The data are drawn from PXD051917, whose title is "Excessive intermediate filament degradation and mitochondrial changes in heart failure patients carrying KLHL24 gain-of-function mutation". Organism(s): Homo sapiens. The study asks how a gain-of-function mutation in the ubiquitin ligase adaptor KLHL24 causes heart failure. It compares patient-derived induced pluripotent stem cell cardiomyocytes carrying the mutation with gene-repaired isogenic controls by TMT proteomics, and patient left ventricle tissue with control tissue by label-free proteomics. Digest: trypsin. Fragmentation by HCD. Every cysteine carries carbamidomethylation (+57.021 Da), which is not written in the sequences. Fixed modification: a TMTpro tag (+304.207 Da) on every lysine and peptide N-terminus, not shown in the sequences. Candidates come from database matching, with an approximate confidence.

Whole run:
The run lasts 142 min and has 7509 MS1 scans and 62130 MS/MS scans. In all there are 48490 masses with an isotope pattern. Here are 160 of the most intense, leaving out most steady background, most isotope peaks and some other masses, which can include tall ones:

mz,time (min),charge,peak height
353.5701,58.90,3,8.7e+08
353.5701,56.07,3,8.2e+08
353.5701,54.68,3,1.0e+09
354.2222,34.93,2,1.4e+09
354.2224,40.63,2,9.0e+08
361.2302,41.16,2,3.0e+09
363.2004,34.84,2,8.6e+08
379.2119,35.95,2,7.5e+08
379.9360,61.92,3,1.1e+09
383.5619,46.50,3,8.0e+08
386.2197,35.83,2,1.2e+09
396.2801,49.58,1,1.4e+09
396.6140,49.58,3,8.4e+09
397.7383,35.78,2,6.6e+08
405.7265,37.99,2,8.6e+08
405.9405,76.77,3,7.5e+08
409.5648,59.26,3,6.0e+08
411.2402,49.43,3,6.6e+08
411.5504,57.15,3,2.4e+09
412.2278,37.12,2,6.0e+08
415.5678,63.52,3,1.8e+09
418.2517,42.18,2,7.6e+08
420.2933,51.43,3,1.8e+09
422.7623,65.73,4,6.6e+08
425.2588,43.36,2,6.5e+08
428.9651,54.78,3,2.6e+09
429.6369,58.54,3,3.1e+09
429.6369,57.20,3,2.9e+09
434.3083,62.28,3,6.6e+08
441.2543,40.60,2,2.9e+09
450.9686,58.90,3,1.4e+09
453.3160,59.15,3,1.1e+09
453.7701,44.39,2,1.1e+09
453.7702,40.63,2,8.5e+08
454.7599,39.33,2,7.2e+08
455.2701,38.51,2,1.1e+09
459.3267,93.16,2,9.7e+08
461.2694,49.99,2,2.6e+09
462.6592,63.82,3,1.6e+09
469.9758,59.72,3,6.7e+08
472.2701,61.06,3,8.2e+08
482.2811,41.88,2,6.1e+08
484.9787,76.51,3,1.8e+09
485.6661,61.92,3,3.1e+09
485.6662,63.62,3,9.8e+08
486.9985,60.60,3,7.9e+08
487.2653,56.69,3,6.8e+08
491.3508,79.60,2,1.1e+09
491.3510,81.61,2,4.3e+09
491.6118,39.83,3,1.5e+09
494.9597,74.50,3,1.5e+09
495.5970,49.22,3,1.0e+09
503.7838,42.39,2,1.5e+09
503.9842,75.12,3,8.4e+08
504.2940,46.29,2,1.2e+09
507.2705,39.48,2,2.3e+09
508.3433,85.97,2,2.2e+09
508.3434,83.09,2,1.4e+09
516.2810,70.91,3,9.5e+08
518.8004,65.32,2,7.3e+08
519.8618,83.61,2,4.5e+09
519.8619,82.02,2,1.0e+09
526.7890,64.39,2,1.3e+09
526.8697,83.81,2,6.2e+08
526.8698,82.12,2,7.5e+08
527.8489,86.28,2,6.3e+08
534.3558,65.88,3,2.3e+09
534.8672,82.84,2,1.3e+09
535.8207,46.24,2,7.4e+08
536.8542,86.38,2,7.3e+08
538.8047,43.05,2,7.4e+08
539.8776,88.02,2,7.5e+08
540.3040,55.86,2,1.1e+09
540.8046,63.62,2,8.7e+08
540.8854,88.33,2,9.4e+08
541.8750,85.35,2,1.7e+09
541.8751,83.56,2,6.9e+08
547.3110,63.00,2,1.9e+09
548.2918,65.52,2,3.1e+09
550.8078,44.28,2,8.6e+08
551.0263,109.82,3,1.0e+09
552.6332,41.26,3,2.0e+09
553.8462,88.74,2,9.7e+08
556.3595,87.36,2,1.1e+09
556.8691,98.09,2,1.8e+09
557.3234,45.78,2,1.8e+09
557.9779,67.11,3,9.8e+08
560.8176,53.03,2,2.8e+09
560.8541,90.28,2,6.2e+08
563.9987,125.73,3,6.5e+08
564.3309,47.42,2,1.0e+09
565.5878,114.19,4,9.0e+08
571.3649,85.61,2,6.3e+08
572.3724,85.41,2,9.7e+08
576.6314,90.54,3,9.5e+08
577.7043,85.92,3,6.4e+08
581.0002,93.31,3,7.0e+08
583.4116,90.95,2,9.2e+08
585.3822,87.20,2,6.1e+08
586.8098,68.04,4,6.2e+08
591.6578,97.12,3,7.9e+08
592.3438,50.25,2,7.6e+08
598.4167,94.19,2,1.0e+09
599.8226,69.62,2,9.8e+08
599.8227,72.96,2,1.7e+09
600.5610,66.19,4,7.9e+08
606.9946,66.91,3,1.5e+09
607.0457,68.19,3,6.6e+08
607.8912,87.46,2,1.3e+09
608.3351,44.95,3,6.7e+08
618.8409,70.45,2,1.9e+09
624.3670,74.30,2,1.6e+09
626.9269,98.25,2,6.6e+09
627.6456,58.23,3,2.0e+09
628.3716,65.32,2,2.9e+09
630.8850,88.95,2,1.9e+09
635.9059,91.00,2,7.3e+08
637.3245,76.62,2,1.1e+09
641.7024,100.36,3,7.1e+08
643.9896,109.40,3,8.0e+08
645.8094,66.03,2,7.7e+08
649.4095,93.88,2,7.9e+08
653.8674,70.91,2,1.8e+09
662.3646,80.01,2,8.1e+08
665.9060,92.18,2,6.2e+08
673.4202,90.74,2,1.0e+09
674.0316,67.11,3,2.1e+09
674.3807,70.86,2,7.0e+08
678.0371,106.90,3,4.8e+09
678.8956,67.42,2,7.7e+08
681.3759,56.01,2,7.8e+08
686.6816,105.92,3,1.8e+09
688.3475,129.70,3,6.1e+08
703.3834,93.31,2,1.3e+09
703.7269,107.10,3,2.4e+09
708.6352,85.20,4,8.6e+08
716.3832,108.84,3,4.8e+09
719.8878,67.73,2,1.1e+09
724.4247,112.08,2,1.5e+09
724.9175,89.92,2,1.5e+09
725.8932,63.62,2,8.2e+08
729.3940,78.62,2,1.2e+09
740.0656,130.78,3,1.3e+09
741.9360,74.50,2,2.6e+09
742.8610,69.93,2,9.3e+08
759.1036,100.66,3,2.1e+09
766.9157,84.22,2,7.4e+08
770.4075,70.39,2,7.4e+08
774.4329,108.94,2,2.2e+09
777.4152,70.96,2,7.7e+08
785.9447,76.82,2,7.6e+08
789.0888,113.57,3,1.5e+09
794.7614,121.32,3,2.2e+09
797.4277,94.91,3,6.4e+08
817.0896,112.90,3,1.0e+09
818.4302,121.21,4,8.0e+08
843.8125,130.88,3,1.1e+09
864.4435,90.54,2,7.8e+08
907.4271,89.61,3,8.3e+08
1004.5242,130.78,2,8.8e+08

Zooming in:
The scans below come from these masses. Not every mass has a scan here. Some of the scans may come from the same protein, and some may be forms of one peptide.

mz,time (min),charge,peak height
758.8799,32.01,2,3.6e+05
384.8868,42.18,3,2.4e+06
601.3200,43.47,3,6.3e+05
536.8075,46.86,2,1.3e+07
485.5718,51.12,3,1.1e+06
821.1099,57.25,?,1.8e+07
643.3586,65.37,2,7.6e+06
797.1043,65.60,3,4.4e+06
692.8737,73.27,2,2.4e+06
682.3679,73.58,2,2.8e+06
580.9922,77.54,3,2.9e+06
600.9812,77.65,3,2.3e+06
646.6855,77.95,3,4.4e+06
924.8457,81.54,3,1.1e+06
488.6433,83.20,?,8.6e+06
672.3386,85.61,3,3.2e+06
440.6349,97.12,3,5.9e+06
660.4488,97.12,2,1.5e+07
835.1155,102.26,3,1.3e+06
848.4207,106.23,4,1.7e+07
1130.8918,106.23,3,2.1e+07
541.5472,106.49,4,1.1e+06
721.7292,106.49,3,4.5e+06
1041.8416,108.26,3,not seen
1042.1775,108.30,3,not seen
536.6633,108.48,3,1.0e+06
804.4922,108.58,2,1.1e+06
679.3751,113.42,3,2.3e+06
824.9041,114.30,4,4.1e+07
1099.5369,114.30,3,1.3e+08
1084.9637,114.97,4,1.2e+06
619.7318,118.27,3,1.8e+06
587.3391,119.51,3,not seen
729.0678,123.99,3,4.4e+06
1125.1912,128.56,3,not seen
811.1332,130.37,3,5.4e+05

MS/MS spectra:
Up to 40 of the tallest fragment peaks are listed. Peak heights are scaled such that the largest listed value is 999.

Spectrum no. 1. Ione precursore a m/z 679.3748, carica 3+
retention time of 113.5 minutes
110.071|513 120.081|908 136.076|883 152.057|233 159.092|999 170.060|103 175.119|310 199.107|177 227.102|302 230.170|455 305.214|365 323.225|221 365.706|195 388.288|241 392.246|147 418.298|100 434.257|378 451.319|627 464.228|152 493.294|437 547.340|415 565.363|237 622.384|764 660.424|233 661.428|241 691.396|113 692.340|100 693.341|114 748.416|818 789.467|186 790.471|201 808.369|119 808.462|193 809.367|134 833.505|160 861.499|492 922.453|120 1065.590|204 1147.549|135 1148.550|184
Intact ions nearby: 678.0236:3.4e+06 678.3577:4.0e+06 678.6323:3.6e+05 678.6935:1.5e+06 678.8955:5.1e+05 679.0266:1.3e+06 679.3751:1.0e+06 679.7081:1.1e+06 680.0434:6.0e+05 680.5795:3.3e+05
Proposed sequence: STPTGLFGYWGNK (almost certain)
Protein: Inositol polyphosphate 5-phosphatase K (INPP5K, Q9BT40)
Interpreted peaks:
imm(W): 159.092
imm(F): 120.081
imm(Y): 136.076
b5: 748.416
y3: 622.384
y1: 451.319
b6: 861.499
b2: 493.294
tag ion: 305.214
y2: 565.363
b8: 1065.590
y4: 808.462
int(TP): 199.107
a6: 833.505
b1: 392.246
b4: 691.396
Likely interfering peptide: EILEPPEIDLDASMR, 3+, precursor 678.02. Ions: y1 175.119, y4 464.228, b2 547.340, b3 660.424, y6 692.340, b4 789.467

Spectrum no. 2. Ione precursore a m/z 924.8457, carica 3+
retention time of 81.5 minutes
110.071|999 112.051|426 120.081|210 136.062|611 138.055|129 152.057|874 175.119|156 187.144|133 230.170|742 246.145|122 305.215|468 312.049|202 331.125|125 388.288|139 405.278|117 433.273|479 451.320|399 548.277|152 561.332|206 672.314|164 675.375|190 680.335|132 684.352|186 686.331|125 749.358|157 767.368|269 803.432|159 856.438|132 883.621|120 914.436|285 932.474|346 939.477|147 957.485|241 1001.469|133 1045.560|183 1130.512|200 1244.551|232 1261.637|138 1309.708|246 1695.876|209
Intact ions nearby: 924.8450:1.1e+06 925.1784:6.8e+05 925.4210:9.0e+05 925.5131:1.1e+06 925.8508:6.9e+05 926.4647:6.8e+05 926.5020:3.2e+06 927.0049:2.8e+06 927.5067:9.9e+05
Proposed sequence: QQNQEITDQLEEEKK (almost certain)
Protein: Golgin subfamily A member 2 (GOLGA2, Q08379)
Interpreted peaks:
b1: 433.273
tag ion: 305.215
y1: 451.320
b5: 932.474
b2: 561.332
b3: 675.375
b6: 1045.560
b4: 803.432
b8: 1261.637
y2: 883.621
a1: 405.278

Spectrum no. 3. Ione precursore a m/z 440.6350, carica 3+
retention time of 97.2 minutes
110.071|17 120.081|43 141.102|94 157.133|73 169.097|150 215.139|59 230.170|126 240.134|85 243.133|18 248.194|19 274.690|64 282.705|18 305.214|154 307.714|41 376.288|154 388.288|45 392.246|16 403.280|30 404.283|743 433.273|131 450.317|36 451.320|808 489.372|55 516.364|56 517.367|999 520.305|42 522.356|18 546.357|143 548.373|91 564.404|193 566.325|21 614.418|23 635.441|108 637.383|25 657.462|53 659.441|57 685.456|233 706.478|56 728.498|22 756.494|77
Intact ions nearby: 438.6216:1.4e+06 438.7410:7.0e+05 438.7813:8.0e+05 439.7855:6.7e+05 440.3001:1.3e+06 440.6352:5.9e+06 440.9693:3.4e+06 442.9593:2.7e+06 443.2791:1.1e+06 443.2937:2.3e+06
Proposed sequence: VIPAALK (almost certain)
Protein: Haloacid dehalogenase-like hydrolase domain-containing 5 (HDHD5, Q9BXW7)
Interpreted peaks:
b2: 517.367
y1: 451.320
b1: 404.283
b4: 685.456
y2: 564.404
tag ion: 305.214
a1: 376.288
int(PA): 169.097
y3: 635.441
int(PA-CO): 141.102
int(PAA): 240.134
b5: 756.494
y4: 706.478
a2: 489.372
a4: 657.462
b3: 614.418
a5: 728.498
y2^2+: 282.705

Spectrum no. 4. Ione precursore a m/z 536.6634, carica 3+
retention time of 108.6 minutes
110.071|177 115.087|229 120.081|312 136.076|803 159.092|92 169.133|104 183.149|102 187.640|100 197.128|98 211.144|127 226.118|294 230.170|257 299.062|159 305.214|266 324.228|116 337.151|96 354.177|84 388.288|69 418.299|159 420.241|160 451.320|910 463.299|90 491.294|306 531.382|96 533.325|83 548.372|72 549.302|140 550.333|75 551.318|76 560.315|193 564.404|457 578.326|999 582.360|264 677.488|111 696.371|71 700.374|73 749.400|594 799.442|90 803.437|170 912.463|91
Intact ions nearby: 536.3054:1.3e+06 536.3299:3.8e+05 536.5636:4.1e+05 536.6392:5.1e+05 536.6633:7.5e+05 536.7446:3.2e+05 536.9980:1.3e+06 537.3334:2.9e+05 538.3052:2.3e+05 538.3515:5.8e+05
Proposed sequence: WSPQQLLK (almost certain)
Protein: eIF-2-alpha kinase GCN2 (EIF2AK4, Q9P2K8)
Interpreted peaks:
b2: 578.326
y1: 451.320
y2: 564.404
b1: 491.294
tag ion: 305.214
b2-H2O: 560.315
b4: 803.437
y3: 677.488
imm(W): 159.092
a1: 463.299
int(PQQ): 354.177
a2: 550.333

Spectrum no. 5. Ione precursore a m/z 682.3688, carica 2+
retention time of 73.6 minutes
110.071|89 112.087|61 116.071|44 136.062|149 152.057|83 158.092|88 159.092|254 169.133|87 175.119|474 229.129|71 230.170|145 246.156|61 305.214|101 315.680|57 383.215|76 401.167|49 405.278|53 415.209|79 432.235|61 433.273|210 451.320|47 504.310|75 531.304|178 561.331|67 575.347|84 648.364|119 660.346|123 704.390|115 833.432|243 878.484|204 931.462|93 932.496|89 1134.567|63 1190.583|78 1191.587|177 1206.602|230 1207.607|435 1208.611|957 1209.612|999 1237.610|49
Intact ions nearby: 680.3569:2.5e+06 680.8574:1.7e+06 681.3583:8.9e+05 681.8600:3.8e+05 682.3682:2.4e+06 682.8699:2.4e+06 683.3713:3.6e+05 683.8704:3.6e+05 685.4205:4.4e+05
Proposed sequence: QAAEEVWAR (almost certain)
Protein: Transmembrane protein 209 (TMEM209, Q96SK2)
Interpreted peaks:
y1: 175.119
imm(W): 159.092
b5: 833.432
b1: 433.273
y4: 531.304
y5: 660.346
b4: 704.390
tag ion: 305.214
y8: 931.462
b6: 932.496
y1-NH3: 158.092
b3: 575.347
y3-NH3: 415.209
b2: 504.310
y2-NH3: 229.129
y2: 246.156
imm(R-NH3): 112.087
y3: 432.235
a1: 405.278
int(AAEE): 401.167

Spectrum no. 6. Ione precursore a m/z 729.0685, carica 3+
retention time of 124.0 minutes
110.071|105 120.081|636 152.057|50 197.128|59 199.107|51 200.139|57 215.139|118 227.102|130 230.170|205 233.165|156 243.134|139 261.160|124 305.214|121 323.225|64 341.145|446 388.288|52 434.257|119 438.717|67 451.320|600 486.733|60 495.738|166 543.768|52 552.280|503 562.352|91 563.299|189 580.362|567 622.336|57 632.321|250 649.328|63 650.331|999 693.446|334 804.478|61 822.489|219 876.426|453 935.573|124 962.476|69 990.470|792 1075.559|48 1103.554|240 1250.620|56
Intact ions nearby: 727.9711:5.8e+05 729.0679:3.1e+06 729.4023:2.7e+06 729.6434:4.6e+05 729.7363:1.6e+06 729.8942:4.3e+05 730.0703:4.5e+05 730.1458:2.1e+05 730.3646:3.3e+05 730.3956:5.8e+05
Proposed sequence: EESPENLFLELEK (almost certain)
Protein: Protein virilizer homolog (VIRMA, Q69YN4)
Interpreted peaks:
b3: 650.331
b6: 990.470
imm(F): 120.081
y1: 451.320
y2: 580.362
b5: 876.426
int(PEN): 341.145
y3: 693.446
b3-H2O: 632.321
b7: 1103.554
y4: 822.489
b2: 563.299
int(LF-CO): 233.165
int(LE): 243.134
int(PE): 227.102
y5: 935.573
int(LF): 261.160
tag ion: 305.214
b1: 434.257
int(LE-CO): 215.139
y2-H2O: 562.352
a6: 962.476
y4-H2O: 804.478
a3: 622.336
b8: 1250.620
int(PE-CO): 199.107
a7: 1075.559

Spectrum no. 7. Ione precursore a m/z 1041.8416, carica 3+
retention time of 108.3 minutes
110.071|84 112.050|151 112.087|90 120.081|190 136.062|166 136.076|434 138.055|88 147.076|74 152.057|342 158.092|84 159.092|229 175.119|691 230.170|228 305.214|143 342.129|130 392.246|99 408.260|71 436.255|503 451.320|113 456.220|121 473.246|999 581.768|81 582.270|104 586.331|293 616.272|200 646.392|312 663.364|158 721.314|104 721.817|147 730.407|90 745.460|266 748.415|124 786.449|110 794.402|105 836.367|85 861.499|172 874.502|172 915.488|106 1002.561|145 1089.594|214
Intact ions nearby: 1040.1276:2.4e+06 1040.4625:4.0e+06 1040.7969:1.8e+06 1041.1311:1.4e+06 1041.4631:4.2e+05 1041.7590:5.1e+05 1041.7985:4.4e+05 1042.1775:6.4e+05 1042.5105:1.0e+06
Proposed sequence: MPLVEQSPEDSEGQDYVETVIPSNR (highly likely)
Protein: eIF-2-alpha kinase GCN2 (EIF2AK4, Q9P2K8)
Interpreted peaks:
y4: 473.246
y1: 175.119
b1: 436.255
imm(Y): 136.076
b3: 646.392
y5: 586.331
b4: 745.460
b7: 1089.594
b5: 874.502
b6: 1002.561
tag ion: 305.214
int(PED): 342.129
y4-NH3: 456.220
y7: 786.449
y8: 915.488
imm(R-NH3): 112.087
y1-NH3: 158.092
a1: 408.260

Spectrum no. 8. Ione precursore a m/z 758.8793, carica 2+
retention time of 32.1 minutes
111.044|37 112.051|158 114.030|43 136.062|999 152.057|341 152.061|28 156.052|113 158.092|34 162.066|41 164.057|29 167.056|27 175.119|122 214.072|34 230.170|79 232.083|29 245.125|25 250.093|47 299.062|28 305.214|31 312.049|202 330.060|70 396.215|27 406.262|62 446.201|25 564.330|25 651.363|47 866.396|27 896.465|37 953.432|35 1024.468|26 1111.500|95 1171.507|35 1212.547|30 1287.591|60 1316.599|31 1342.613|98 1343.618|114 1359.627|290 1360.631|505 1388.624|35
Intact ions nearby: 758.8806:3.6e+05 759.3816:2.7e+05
Proposed sequence: TSASSASASNSSR (highly likely)
Protein: Zinc finger CCCH domain-containing protein 18 (ZC3H18, Q86VM9)
Interpreted peaks:
y1: 175.119
y12: 1111.500
b1: 406.262
b4: 651.363
b7: 896.465
y10: 953.432
y1-NH3: 158.092
tag ion: 305.214
y9: 866.396
y11: 1024.468
y4-NH3: 446.201
b3: 564.330
y2-NH3: 245.125

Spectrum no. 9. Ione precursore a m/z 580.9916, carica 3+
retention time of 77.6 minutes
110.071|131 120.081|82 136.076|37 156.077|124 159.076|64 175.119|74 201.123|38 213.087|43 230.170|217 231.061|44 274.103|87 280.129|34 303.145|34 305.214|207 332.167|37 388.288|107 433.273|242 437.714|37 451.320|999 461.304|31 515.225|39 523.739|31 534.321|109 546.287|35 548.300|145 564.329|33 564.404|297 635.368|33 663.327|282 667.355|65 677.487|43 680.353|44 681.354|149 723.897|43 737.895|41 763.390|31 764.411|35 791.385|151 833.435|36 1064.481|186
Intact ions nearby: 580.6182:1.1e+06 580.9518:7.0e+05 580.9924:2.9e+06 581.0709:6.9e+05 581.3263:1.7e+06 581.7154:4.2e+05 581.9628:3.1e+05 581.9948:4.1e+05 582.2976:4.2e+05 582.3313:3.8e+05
Proposed sequence: QDDQTGDLIK (almost certain)
Protein: eIF-2-alpha kinase GCN2 (EIF2AK4, Q9P2K8)
Interpreted peaks:
y1: 451.320
y2: 564.404
b3: 663.327
b1: 433.273
tag ion: 305.214
b7: 1064.481
b4: 791.385
b2: 548.300
int(TGD): 274.103
int(TG): 159.076
int(DD): 231.061
y3: 677.487
a4: 763.390
Likely interfering peptide: TGTAEM(ox)SSILEER, 3+, precursor 581.96. Ions: y1 175.119, y4 546.287, b3 564.329, b4 635.368, b5 764.411, y7 833.435

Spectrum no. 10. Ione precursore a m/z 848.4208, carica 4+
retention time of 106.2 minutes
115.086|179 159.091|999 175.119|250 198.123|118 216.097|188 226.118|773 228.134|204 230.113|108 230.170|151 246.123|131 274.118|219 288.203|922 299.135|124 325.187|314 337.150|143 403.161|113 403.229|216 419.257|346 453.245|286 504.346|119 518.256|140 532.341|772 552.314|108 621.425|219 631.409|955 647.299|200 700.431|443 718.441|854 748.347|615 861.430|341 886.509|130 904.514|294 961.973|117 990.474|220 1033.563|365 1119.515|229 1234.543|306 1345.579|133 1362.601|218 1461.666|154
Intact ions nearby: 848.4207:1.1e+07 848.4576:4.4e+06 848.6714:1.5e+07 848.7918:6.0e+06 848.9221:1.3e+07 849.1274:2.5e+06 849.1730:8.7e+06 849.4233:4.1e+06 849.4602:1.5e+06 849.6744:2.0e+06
Proposed sequence: NLVSWESQTQPQVQVQDEEITEDDLR (almost certain)
Protein: Syntaxin-7 (STX7, O15400)
Interpreted peaks:
imm(W): 159.091
b3: 631.409
y2: 288.203
b4: 718.441
int(QP): 226.118
b2: 532.341
y6: 748.347
b4-H2O: 700.431
b6: 1033.563
b1: 419.257
y7: 861.430
int(PQV): 325.187
y10: 1234.543
b5: 904.514
int(QPQV): 453.245
y1: 175.119
y9: 1119.515
y8: 990.474
int(SW): 274.118
y11: 1362.601
y3: 403.229
int(QV): 228.134
y5: 647.299
int(SQ): 216.097
y12: 1461.666
y4: 518.256
y11-NH3: 1345.579
int(SW-CO): 246.123
b5-H2O: 886.509
a2: 504.346
int(QP-CO): 198.123
int(SWE): 403.161
int(QT): 230.113
int(PQVQV): 552.314

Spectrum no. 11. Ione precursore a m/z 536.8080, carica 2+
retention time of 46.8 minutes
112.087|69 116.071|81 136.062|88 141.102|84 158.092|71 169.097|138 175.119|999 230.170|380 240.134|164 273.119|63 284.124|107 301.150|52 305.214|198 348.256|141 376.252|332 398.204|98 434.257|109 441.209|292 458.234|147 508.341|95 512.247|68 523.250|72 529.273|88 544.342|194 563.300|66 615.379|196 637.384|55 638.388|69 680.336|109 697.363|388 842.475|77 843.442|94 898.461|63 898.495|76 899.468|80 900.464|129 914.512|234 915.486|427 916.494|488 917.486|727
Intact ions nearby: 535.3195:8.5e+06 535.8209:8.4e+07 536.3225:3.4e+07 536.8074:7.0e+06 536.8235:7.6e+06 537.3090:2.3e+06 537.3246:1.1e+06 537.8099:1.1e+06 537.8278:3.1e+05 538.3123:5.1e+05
Proposed sequence: APAAPADR (almost certain)
Protein: Zinc finger CCCH domain-containing protein 18 (ZC3H18, Q86VM9)
Interpreted peaks:
y1: 175.119
y7: 697.363
b1: 376.252
y4-NH3: 441.209
tag ion: 305.214
b4: 615.379
b3: 544.342
int(PAA): 240.134
y4: 458.234
a1: 348.256
int(PA): 169.097
y7-NH3: 680.336
int(PAD): 284.124
y5: 529.273
int(PA-CO): 141.102
b7: 898.495
int(PAAPAD): 523.250
y1-NH3: 158.092
imm(R-NH3): 112.087
y5-NH3: 512.247
y2-NH3: 273.119

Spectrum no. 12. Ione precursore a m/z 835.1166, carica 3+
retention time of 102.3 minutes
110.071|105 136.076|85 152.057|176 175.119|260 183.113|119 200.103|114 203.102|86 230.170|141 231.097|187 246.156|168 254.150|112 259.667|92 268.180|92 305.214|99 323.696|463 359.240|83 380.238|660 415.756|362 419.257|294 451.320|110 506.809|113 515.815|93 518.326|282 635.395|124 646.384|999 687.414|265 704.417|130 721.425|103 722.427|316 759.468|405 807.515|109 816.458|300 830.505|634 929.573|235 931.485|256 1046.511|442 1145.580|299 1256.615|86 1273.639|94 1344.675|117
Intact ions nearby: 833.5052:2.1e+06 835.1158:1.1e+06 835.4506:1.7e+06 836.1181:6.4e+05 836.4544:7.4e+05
Proposed sequence: NVQLAVTEAQVDDEGGTLIAR (almost certain)
Protein: Zinc finger FYVE domain-containing protein 1 (ZFYVE1, Q9HBF4)
Interpreted peaks:
b3: 646.384
b5: 830.505
y10: 1046.511
b4: 759.468
y8: 816.458
y11: 1145.580
b1: 419.257
b2: 518.326
y7: 687.414
y1: 175.119
y9: 931.485
b6: 929.573
int(TE): 231.097
y2: 246.156
y13: 1344.675
int(AQ): 200.103
tag ion: 305.214
y12: 1273.639
y12-NH3: 1256.615
int(TE-CO): 203.102
y3: 359.240

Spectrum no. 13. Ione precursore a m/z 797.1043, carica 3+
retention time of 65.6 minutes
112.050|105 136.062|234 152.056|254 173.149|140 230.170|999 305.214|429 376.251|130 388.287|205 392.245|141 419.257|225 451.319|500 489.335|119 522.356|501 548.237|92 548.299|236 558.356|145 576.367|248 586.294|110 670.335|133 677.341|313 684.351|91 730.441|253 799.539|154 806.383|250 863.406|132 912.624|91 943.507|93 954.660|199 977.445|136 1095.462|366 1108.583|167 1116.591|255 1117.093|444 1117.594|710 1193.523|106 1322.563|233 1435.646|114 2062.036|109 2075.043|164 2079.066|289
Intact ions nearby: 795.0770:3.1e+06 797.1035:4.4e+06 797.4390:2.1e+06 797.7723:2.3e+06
Proposed sequence: NEEEGNSEEIKAK (almost certain)
Protein: CAAX prenyl protease 1 homolog (ZMPSTE24, O75844)
Interpreted peaks:
y2: 522.356
y1: 451.319
tag ion: 305.214
b3: 677.341
b4: 806.383
b2: 548.299
b9: 1322.563
b1: 419.257
y3: 954.660
b6: 977.445
b5: 863.406
b10: 1435.646
b8: 1193.523

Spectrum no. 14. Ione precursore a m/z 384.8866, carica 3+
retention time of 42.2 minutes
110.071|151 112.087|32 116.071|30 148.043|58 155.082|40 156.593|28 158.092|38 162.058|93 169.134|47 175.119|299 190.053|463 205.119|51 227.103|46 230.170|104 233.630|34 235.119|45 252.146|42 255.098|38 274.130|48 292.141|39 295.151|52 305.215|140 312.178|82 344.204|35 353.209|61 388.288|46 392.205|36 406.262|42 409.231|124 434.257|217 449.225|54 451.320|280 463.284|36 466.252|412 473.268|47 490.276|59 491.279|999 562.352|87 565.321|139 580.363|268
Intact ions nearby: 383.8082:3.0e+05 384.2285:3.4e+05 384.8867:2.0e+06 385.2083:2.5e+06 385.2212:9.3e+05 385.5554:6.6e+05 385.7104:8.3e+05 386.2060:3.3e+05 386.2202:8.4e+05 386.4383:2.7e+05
Proposed sequence: EGPVGPHR (almost certain)
Protein: Zinc finger protein 687 (ZNF687, Q8N1G0)
Interpreted peaks:
b2: 491.279
y4: 466.252
y1: 175.119
b1: 434.257
imm(H): 110.071
tag ion: 305.215
y5: 565.321
y3: 409.231
y2: 312.178
y4-NH3: 449.225
y2-NH3: 295.151
y3^2+: 205.119
b2-H2O: 473.268
int(PH): 235.119
a1: 406.262
int(GP): 155.082
int(GPH): 292.141
y1-NH3: 158.092
a2: 463.284
y3-NH3: 392.205
y4^2+: 233.630
imm(R-NH3): 112.087
y2^2+: 156.593

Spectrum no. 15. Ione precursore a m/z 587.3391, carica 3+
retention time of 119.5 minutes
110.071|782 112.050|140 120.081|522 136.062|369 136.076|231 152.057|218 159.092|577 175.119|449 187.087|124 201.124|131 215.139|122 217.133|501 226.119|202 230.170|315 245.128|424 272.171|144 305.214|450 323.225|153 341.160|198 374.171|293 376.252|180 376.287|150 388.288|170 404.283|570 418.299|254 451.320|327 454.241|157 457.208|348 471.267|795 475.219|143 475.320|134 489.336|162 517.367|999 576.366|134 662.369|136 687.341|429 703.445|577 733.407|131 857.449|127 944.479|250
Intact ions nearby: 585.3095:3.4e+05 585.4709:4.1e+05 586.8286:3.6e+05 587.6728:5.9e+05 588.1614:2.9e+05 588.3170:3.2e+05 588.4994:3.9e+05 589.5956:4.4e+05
Proposed sequence: VLWLSGLSEPGAAR (almost certain)
Protein: Cytosolic iron-sulfur assembly component 2A (CIAO2A, Q9H5X1)
Interpreted peaks:
b2: 517.367
y5: 471.267
imm(W): 159.092
b3: 703.445
b1: 404.283
tag ion: 305.214
y1: 175.119
y7: 687.341
y10: 944.479
int(PGA): 226.119
y5-NH3: 454.241
a1: 376.287
int(LS): 201.124
y9: 857.449

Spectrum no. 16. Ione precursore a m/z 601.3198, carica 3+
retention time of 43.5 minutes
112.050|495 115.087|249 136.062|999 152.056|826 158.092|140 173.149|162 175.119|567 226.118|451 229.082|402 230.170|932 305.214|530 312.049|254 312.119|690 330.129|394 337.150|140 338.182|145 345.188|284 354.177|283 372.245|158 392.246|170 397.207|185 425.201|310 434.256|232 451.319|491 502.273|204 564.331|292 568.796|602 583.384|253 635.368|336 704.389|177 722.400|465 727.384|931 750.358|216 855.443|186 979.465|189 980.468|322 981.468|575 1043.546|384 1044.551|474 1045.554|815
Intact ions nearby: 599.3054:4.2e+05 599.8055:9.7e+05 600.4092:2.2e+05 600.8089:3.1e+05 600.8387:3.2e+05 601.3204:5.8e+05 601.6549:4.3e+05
Proposed sequence: SATASPQQPQAQQR (almost certain)
Protein: Isoform 12 of Sorbin and SH3 domain-containing protein 1 (SORBS1, Q9BX66-12) (or a close relative)
Interpreted peaks:
y6: 727.384
y1: 175.119
tag ion: 305.214
b5: 722.400
b4: 635.368
b3: 564.331
int(PQQ): 354.177
y4: 502.273
y7: 855.443
b5-H2O: 704.389
b1: 392.246
y1-NH3: 158.092

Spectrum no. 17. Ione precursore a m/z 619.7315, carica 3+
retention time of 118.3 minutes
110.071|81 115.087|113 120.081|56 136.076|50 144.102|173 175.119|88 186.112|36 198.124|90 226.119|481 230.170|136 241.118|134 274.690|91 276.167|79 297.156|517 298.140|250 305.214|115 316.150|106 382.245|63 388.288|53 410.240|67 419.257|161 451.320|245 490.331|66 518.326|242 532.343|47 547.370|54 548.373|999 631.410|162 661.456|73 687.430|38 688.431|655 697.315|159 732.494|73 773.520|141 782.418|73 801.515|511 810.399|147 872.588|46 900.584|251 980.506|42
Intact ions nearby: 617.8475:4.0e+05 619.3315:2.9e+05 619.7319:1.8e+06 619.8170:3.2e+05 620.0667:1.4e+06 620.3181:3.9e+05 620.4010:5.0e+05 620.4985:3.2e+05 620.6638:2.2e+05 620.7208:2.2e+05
Proposed sequence: NVLGLVPQALPK (almost certain)
Protein: Zinc finger protein 687 (ZNF687, Q8N1G0)
Interpreted peaks:
y2: 548.373
b4: 688.431
int(PQA): 297.156
b5: 801.515
int(PQ): 226.119
b6: 900.584
y1: 451.320
b2: 518.326
b3: 631.410
b1: 419.257
a5: 773.520
tag ion: 305.214
y2^2+: 274.690
int(PQ-CO): 198.124
y4: 732.494
y3: 661.456
int(PQAL): 410.240
a2: 490.331
a6: 872.588

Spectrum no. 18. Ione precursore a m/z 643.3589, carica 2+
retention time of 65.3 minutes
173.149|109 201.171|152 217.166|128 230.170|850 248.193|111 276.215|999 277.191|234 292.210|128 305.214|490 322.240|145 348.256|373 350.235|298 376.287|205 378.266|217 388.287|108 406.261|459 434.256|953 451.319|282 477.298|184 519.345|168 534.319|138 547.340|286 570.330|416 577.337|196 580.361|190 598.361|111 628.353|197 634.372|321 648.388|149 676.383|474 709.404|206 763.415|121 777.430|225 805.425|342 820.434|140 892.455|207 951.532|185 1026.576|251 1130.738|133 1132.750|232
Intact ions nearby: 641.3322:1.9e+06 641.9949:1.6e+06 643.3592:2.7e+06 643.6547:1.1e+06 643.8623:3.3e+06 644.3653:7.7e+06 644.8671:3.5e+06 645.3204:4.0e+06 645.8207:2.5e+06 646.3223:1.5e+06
Proposed sequence: unassigned

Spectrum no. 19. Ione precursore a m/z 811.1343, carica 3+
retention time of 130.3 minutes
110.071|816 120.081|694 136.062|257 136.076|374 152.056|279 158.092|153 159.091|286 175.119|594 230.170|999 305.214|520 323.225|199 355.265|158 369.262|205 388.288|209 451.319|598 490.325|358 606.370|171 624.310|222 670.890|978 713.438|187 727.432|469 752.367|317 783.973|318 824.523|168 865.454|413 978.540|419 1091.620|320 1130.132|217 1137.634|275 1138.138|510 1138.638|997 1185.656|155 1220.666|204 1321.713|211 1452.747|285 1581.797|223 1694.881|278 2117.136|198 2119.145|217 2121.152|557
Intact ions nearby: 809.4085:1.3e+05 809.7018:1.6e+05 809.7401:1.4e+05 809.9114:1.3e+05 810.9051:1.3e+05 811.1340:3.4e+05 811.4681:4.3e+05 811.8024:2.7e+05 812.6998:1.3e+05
Proposed sequence: KLEMTELLLQQFSSR (almost certain)
Protein: Golgin subfamily A member 2 (GOLGA2, Q08379)
Interpreted peaks:
b6^2+: 670.890
imm(F): 120.081
y1: 175.119
tag ion: 305.214
b7^2+: 727.432
y8: 978.540
y7: 865.454
b3^2+: 490.325
y9: 1091.620
b8^2+: 783.973
y6: 752.367
y12: 1452.747
y14: 1694.881
y13: 1581.797
y5: 624.310
y11: 1321.713
b1^2+: 369.262
y10: 1220.666
b5^2+: 606.370
y1-NH3: 158.092

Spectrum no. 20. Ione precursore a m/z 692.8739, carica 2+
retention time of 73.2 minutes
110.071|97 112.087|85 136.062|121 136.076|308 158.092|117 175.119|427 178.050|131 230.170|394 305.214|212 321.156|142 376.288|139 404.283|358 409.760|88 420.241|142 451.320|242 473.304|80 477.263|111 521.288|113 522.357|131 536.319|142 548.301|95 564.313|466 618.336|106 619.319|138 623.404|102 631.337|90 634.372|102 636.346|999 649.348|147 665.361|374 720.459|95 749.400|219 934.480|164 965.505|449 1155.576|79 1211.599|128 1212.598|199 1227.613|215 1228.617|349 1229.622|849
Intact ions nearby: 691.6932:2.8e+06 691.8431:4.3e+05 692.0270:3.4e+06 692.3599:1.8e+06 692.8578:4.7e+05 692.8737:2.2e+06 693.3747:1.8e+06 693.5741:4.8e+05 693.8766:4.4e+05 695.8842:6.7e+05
Proposed sequence: DTIDQGLYR (almost certain)
Protein: eIF-2-alpha kinase GCN2 (EIF2AK4, Q9P2K8)
Interpreted peaks:
y5: 636.346
y8: 965.505
y1: 175.119
imm(Y): 136.076
b4: 749.400
tag ion: 305.214
b6: 934.480
y2-NH3: 321.156
b1: 420.241
y5-NH3: 619.319
y1-NH3: 158.092
b2: 521.288
b3: 634.372
imm(R-NH3): 112.087

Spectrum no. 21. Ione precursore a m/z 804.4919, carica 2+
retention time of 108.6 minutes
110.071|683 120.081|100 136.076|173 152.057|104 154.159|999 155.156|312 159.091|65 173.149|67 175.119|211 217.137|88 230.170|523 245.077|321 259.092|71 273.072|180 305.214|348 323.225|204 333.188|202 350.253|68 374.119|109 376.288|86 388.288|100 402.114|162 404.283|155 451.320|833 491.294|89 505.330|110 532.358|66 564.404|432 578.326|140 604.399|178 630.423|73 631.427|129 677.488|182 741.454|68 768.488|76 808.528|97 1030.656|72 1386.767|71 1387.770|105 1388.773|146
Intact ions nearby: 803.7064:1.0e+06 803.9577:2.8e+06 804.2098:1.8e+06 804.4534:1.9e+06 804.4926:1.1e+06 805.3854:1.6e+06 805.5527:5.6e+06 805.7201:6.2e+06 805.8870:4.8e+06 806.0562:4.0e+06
Same neutral mass as scan 4, at another charge and at about the same time. Shared peaks include scan 4's b1, b2, y1, y2 and y3.
Proposed sequence: WSPQQLLK (almost certain)
Protein: eIF-2-alpha kinase GCN2 (EIF2AK4, Q9P2K8)
Interpreted peaks:
y1: 451.320
y2: 564.404
tag ion: 305.214
y3: 677.488
b2: 578.326
b1: 491.294
y6: 1030.656
imm(W): 159.091

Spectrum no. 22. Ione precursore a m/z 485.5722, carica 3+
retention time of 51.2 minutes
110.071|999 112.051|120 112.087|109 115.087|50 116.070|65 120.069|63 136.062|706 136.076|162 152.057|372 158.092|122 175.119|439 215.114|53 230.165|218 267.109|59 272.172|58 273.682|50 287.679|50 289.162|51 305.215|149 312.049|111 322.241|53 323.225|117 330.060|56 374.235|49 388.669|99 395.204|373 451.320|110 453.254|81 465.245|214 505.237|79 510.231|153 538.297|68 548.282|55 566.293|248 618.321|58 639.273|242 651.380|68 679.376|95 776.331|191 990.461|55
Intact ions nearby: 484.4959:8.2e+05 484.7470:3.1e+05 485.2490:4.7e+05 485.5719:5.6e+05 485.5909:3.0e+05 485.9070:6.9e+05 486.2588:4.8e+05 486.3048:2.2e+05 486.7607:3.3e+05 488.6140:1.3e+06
Proposed sequence: CTLHEDYGR (almost certain)
Protein: Leucine-zipper-like transcriptional regulator 1 (LZTR1, Q8N653)
Interpreted peaks:
imm(H): 110.071
y1: 175.119
y3: 395.204
b2: 566.293
y5: 639.273
b1: 465.245
y6: 776.331
imm(Y): 136.076
y4: 510.231
tag ion: 305.215
y1-NH3: 158.092
imm(R-NH3): 112.087
y6^2+: 388.669
b3: 679.376
a3: 651.380
a2: 538.297
int(HE): 267.109
b2-H2O: 548.282
y8: 990.461
y2-NH3: 215.114

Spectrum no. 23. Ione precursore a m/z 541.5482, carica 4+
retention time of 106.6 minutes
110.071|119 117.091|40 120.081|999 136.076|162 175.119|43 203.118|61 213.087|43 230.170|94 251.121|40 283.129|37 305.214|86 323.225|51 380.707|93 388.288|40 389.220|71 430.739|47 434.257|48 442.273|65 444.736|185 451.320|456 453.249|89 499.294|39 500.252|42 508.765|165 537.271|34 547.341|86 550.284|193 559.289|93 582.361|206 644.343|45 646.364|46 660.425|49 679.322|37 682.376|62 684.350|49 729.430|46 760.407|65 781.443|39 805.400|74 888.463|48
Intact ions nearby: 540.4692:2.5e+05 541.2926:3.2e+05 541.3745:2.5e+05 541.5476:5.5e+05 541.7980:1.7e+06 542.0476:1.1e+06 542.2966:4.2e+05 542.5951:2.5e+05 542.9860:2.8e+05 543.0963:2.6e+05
Proposed sequence: HGFNQQTLGFFMK (almost certain)
Protein: CAAX prenyl protease 1 homolog (ZMPSTE24, O75844)
Interpreted peaks:
imm(F): 120.081
y1: 451.320
y2: 582.361
b7-H2O^2+: 550.284
b5^2+: 444.736
b6^2+: 508.765
imm(H): 110.071
b4^2+: 380.707
b7^2+: 559.289
tag ion: 305.214
b4: 760.407
b1: 442.273
b5: 888.463
b3: 646.364
y3: 729.430
b9^2+: 644.343
b6-NH3^2+: 500.252
b2: 499.294

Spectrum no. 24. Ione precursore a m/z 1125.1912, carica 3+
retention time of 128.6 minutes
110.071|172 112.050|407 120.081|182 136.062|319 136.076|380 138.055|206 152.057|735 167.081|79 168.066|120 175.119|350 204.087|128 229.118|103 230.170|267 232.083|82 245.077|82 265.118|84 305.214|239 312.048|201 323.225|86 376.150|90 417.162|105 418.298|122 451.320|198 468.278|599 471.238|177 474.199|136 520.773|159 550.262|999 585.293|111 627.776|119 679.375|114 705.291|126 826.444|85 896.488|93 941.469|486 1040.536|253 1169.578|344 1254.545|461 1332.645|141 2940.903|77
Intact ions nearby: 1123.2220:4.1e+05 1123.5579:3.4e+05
Proposed sequence: YPNFDVEYTAEDLASVPPMTYDPYDR via the M+1 peak (highly likely)
Protein: Protein virilizer homolog (VIRMA, Q69YN4)
Interpreted peaks:
y4: 550.262
b1: 468.278
b5: 941.469
y10: 1254.545
imm(Y): 136.076
y1: 175.119
b7: 1169.578
b6: 1040.536
tag ion: 305.214
imm(F): 120.081
b8: 1332.645
int(PNFD): 474.199
int(PPMTYD): 705.291
y10^2+: 627.776
b3: 679.375
int(TAED): 417.162
int(VE): 229.118
int(YDP): 376.150
b4: 826.444
int(YT): 265.118
int(ED): 245.077

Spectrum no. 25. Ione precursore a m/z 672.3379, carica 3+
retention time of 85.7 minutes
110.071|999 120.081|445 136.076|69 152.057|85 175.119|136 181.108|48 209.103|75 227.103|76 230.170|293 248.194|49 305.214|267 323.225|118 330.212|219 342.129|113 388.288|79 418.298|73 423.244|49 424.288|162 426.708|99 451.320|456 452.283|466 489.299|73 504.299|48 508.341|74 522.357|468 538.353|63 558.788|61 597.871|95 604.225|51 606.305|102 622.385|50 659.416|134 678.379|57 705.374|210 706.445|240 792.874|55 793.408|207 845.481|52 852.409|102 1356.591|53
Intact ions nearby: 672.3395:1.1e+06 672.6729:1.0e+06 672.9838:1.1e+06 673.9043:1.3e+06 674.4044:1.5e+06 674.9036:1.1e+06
Proposed sequence: FPEDFDDGEHAK (almost certain)
Protein: eIF-2-alpha kinase GCN2 (EIF2AK4, Q9P2K8)
Interpreted peaks:
imm(H): 110.071
y2: 522.357
b1: 452.283
y1: 451.320
imm(F): 120.081
tag ion: 305.214
y3^2+: 330.212
b4: 793.408
a1: 424.288
y3: 659.416
int(PED): 342.129
int(PE): 227.103
int(HA): 209.103
b3: 678.379
b9: 1356.591
y5: 845.481
int(PEDFD): 604.225
y5^2+: 423.244
int(HA-CO): 181.108

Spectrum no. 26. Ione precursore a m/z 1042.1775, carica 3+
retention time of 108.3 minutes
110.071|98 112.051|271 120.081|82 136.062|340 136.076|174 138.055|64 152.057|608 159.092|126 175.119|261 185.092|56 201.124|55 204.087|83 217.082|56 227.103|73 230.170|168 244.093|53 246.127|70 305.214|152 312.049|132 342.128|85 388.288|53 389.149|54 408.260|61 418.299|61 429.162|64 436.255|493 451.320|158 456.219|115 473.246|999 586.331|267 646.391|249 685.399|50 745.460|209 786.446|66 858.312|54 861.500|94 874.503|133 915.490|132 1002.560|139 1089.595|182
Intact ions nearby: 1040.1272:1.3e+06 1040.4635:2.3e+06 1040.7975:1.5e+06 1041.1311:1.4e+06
Proposed sequence: MPLVEQSPEDSEGQDYVETVIPSNR via the M+1 peak (almost certain)
Protein: eIF-2-alpha kinase GCN2 (EIF2AK4, Q9P2K8)
Interpreted peaks:
y4: 473.246
b1: 436.255
y5: 586.331
y1: 175.119
b3: 646.391
b4: 745.460
b7: 1089.595
imm(Y): 136.076
tag ion: 305.214
b6: 1002.560
b5: 874.503
y8: 915.490
y4-NH3: 456.219
int(PED): 342.128
int(PE): 227.103
y7: 786.446
int(SPED): 429.162
a1: 408.260
int(SE): 217.082
int(SP): 185.092
int(TV): 201.124
int(QD): 244.093
y6: 685.399

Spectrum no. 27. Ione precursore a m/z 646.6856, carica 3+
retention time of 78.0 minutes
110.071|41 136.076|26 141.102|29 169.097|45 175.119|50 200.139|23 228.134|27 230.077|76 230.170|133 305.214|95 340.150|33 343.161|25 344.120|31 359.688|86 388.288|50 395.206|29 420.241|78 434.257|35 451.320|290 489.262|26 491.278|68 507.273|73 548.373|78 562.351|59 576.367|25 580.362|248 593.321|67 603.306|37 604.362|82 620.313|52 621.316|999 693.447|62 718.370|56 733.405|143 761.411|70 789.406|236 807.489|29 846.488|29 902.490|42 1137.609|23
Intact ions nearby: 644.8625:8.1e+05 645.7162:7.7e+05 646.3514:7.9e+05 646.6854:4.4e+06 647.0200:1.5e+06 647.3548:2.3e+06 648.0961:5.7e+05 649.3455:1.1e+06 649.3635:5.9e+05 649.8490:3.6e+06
Proposed sequence: N(deam)SNPALNDNLEK (almost certain)
Protein: Chloride intracellular channel protein 1 (CLIC1, O00299)
Interpreted peaks:
b3: 621.316
y1: 451.320
y2: 580.362
b5: 789.406
tag ion: 305.214
b1: 420.241
int(ND): 230.077
b2: 507.273
a5: 761.411
a3: 593.321
y3: 693.447
y2-H2O: 562.351
b4: 718.370
int(PA): 169.097
b6: 902.490
b3-H2O: 603.306
int(NDN): 344.120
int(PA-CO): 141.102
y4: 807.489
int(LN): 228.134
b2-H2O: 489.262
int(LND): 343.161
int(LN-CO): 200.139

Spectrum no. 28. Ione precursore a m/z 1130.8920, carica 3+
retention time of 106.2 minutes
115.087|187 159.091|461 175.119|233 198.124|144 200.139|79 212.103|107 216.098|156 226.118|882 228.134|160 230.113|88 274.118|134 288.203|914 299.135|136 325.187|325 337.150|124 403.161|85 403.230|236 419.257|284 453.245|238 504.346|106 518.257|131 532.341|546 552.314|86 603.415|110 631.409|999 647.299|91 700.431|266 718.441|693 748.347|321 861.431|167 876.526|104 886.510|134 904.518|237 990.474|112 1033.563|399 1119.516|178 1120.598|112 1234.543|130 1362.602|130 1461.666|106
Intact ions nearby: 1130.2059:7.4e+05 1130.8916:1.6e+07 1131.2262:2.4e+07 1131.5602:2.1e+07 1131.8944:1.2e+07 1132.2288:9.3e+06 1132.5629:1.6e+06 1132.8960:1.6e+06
Same neutral mass as scan 10, at another charge and at about the same time. Recurring here: scan 10's y5, y6, y7, y8, y9, y10, y11 and y12.
Proposed sequence: NLVSWESQTQPQVQVQDEEITEDDLR (almost certain)
Protein: Syntaxin-7 (STX7, O15400)
Interpreted peaks:
b3: 631.409
y2: 288.203
int(QP): 226.118
b4: 718.441
b2: 532.341
imm(W): 159.091
b6: 1033.563
int(PQV): 325.187
y6: 748.347
b1: 419.257
b4-H2O: 700.431
int(QPQV): 453.245
b5: 904.518
y3: 403.230
y1: 175.119
y9: 1119.516
y7: 861.431
int(QV): 228.134
int(SQ): 216.098
int(QP-CO): 198.124
int(SW): 274.118
b5-H2O: 886.510
y4: 518.257
y10: 1234.543
y11: 1362.602
b7: 1120.598
y8: 990.474
a3: 603.415
int(QT-H2O): 212.103
a2: 504.346
y12: 1461.666
a5: 876.526
y5: 647.299
int(QT): 230.113
int(PQVQV): 552.314
int(SWE): 403.161
int(QV-CO): 200.139

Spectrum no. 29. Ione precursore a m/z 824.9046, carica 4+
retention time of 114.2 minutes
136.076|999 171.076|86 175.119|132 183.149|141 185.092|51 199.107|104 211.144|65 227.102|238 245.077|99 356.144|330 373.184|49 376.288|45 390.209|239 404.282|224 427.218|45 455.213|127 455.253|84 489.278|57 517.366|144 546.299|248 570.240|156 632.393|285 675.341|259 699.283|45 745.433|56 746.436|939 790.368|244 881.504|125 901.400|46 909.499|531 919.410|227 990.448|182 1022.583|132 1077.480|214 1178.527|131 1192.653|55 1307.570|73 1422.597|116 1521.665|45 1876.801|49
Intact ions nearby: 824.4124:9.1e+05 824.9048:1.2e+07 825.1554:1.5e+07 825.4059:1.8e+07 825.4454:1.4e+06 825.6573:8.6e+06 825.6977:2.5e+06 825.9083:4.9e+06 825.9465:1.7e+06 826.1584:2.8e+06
Proposed sequence: VLDNYLTSPLPEEVDETSAEDEGVSQR (almost certain)
Protein: Chloride intracellular channel protein 1 (CLIC1, O00299)
Interpreted peaks:
imm(Y): 136.076
b4: 746.436
b5: 909.499
int(PEE): 356.144
b3: 632.393
y6: 675.341
y5: 546.299
y7: 790.368
y3: 390.209
int(PE): 227.102
y8: 919.410
b1: 404.282
y10: 1077.480
y9: 990.448
int(PEEVD): 570.240
b2: 517.366
int(PL-CO): 183.149
y1: 175.119
b6: 1022.583
y11: 1178.527
int(PEEV): 455.213
a5: 881.504
y13: 1422.597
int(PE-CO): 199.107
int(DE): 245.077
y12: 1307.570
int(PL): 211.144
y4: 489.278
b8-H2O: 1192.653
int(SP): 185.092
y17: 1876.801
y3-NH3: 373.184
y8-H2O: 901.400
int(PEEVDE): 699.283
a1: 376.288
y14: 1521.665

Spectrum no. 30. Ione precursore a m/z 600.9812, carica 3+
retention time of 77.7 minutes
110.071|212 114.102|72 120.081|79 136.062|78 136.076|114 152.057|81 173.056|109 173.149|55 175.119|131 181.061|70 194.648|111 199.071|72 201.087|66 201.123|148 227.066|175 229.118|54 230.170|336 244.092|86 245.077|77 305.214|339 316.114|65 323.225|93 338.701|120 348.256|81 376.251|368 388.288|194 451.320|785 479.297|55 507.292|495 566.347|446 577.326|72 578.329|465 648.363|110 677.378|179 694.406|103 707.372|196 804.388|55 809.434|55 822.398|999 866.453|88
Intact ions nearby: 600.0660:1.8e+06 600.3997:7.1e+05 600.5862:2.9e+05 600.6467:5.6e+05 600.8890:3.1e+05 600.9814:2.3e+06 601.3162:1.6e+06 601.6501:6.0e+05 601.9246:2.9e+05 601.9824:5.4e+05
Proposed sequence: AMAEDLGDQDK (almost certain)
Protein: RNA polymerase-associated protein RTF1 homolog (RTF1, Q92541)
Interpreted peaks:
b5: 822.398
y1: 451.320
b2: 507.292
b3: 578.329
y2: 566.347
b1: 376.251
tag ion: 305.214
b4: 707.372
y3-NH3: 677.378
int(ED-H2O): 227.066
int(DL-CO): 201.123
y3-H2O^2+: 338.701
int(GD): 173.056
y3: 694.406
y5: 866.453
int(DQ): 244.092
a1: 348.256
int(ED): 245.077
int(AE): 201.087
int(AED): 316.114
a2: 479.297
b5-H2O: 804.388
y4: 809.434
int(DL): 229.118

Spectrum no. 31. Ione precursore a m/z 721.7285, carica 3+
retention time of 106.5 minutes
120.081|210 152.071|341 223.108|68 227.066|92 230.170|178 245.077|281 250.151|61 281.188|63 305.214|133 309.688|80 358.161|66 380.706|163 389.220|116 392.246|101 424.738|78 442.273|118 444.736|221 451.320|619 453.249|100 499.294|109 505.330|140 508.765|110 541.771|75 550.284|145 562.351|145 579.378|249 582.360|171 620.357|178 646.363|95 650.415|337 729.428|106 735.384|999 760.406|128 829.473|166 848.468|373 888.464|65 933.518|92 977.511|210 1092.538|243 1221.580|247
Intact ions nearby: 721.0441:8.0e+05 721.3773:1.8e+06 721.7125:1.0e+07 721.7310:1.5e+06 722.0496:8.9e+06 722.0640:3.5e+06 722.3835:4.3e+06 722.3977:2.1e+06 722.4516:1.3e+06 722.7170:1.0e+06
Same neutral mass as scan 23, at another charge and at about the same time. Shared peaks include scan 23's b4, b4^2+, b5, b5^2+, b6^2+, y1, y2 and y3.
Proposed sequence: HGFNQQTLGFFMK (almost certain)
Protein: CAAX prenyl protease 1 homolog (ZMPSTE24, O75844)
Interpreted peaks:
y1: 451.320
b5^2+: 444.736
imm(F): 120.081
y2: 582.360
b4^2+: 380.706
b7-H2O^2+: 550.284
tag ion: 305.214
b4: 760.406
b1: 442.273
b6^2+: 508.765
b2: 499.294
y3: 729.428
b3: 646.363
y5: 933.518
b5: 888.464
b2^2+: 250.151

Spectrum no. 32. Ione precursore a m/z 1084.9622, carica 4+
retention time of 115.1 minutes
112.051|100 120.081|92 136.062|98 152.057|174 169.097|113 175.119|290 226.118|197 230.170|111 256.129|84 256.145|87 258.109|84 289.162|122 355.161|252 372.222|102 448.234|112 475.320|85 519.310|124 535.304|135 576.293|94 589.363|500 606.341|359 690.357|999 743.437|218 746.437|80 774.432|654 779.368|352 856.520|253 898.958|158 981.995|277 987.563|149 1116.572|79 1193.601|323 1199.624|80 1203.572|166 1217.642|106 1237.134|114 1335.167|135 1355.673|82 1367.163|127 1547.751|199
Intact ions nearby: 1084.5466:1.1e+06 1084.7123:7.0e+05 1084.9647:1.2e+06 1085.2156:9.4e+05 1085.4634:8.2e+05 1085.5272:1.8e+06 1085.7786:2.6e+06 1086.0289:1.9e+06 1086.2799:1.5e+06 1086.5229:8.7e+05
Proposed sequence: GLNPGLMCQESYACSGTDEAIFECDECCSLQCLR via the M+2 peak (about even)
Protein: Zinc finger FYVE domain-containing protein 1 (ZFYVE1, Q9HBF4), if the peptide is right
Interpreted peaks:
b3: 589.363
y1: 175.119
b6: 856.520
b5: 743.437
b7: 987.563
y3: 448.234
y4: 576.293
imm(F): 120.081
b2: 475.320

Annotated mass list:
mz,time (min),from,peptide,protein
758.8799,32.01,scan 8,TSASSASASNSSR,ZC3H18
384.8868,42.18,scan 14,EGPVGPHR,ZNF687
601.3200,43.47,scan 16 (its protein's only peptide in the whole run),SATASPQQPQAQQR,SORBS1 (or a close relative) (rests on one peptide)
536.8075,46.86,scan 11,APAAPADR,ZC3H18
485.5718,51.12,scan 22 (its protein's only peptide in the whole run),CTLHEDYGR,LZTR1 (rests on one peptide)
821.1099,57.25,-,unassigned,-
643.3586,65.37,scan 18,unassigned,-
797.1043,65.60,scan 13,NEEEGNSEEIKAK,ZMPSTE24
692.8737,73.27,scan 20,DTIDQGLYR,EIF2AK4
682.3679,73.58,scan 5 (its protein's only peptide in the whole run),QAAEEVWAR,TMEM209 (rests on one peptide)
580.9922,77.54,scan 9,QDDQTGDLIK,EIF2AK4
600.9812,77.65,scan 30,AMAEDLGDQDK,RTF1
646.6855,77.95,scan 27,N(deam)SNPALNDNLEK,CLIC1
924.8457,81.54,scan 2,QQNQEITDQLEEEKK,GOLGA2
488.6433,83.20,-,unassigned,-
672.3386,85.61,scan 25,FPEDFDDGEHAK,EIF2AK4
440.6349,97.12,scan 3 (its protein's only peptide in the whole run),VIPAALK,HDHD5 (rests on one peptide)
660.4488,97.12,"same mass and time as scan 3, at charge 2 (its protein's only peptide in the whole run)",VIPAALK,HDHD5 (rests on one peptide)
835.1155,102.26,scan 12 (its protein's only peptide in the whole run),NVQLAVTEAQVDDEGGTLIAR,ZFYVE1 (rests on one peptide)
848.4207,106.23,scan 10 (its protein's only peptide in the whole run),NLVSWESQTQPQVQVQDEEITEDDLR,STX7 (rests on one peptide)
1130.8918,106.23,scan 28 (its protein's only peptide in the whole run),NLVSWESQTQPQVQVQDEEITEDDLR,STX7 (rests on one peptide)
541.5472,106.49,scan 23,HGFNQQTLGFFMK,ZMPSTE24
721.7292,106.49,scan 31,HGFNQQTLGFFMK,ZMPSTE24
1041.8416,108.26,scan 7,MPLVEQSPEDSEGQDYVETVIPSNR,EIF2AK4
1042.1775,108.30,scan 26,MPLVEQSPEDSEGQDYVETVIPSNR via the M+1 peak,EIF2AK4
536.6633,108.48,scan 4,WSPQQLLK,EIF2AK4
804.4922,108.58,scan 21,WSPQQLLK,EIF2AK4
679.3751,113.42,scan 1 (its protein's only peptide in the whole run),STPTGLFGYWGNK,INPP5K (rests on one peptide)
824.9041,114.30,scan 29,VLDNYLTSPLPEEVDETSAEDEGVSQR,CLIC1
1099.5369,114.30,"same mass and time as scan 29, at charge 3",VLDNYLTSPLPEEVDETSAEDEGVSQR,CLIC1
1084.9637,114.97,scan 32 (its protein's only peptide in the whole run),GLNPGLMCQESYACSGTDEAIFECDECCSLQCLR via the M+2 peak (uncertain),"ZFYVE1, if the peptide is right (rests on one peptide)"
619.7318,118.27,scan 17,NVLGLVPQALPK,ZNF687
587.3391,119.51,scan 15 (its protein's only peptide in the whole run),VLWLSGLSEPGAAR,CIAO2A (rests on one peptide)
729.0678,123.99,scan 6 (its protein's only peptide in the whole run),EESPENLFLELEK,VIRMA (rests on one peptide)
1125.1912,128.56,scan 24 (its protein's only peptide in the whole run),YPNFDVEYTAEDLASVPPMTYDPYDR via the M+1 peak,VIRMA (rests on one peptide)
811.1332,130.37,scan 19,KLEMTELLLQQFSSR,GOLGA2

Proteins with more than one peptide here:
- Scans 2 and 19: 2 peptides of Golgin subfamily A member 2 (GOLGA2, Q08379). These scans cover residues 189-203 and 341-355 of its 1002 residues.
- Scans 4, 7, 9, 20, 21, 25 and 26: 5 peptides of eIF-2-alpha kinase GCN2 (EIF2AK4, Q9P2K8). These scans cover residues 528-535, 545-569, 812-820, 882-891 and 962-973 of its 1649 residues.
- Scans 6 and 24: 2 peptides of Protein virilizer homolog (VIRMA, Q69YN4). These scans cover residues 318-343 and 1446-1458 of its 1812 residues.
- Scans 8 and 11: 2 peptides of Zinc finger CCCH domain-containing protein 18 (ZC3H18, Q86VM9). These scans cover residues 544-556 and 881-888 of its 953 residues.
- Scans 13, 23 and 31: 2 peptides of CAAX prenyl protease 1 homolog (ZMPSTE24, O75844). These scans cover residues 153-165 and 304-316 of its 475 residues.
- Scans 14 and 17: 2 peptides of Zinc finger protein 687 (ZNF687, Q8N1G0). These scans cover residues 115-122 and 440-451 of its 1237 residues.
- Scans 27 and 29: 2 peptides of Chloride intracellular channel protein 1 (CLIC1, O00299). These scans cover residues 120-131 and 139-165 of its 241 residues.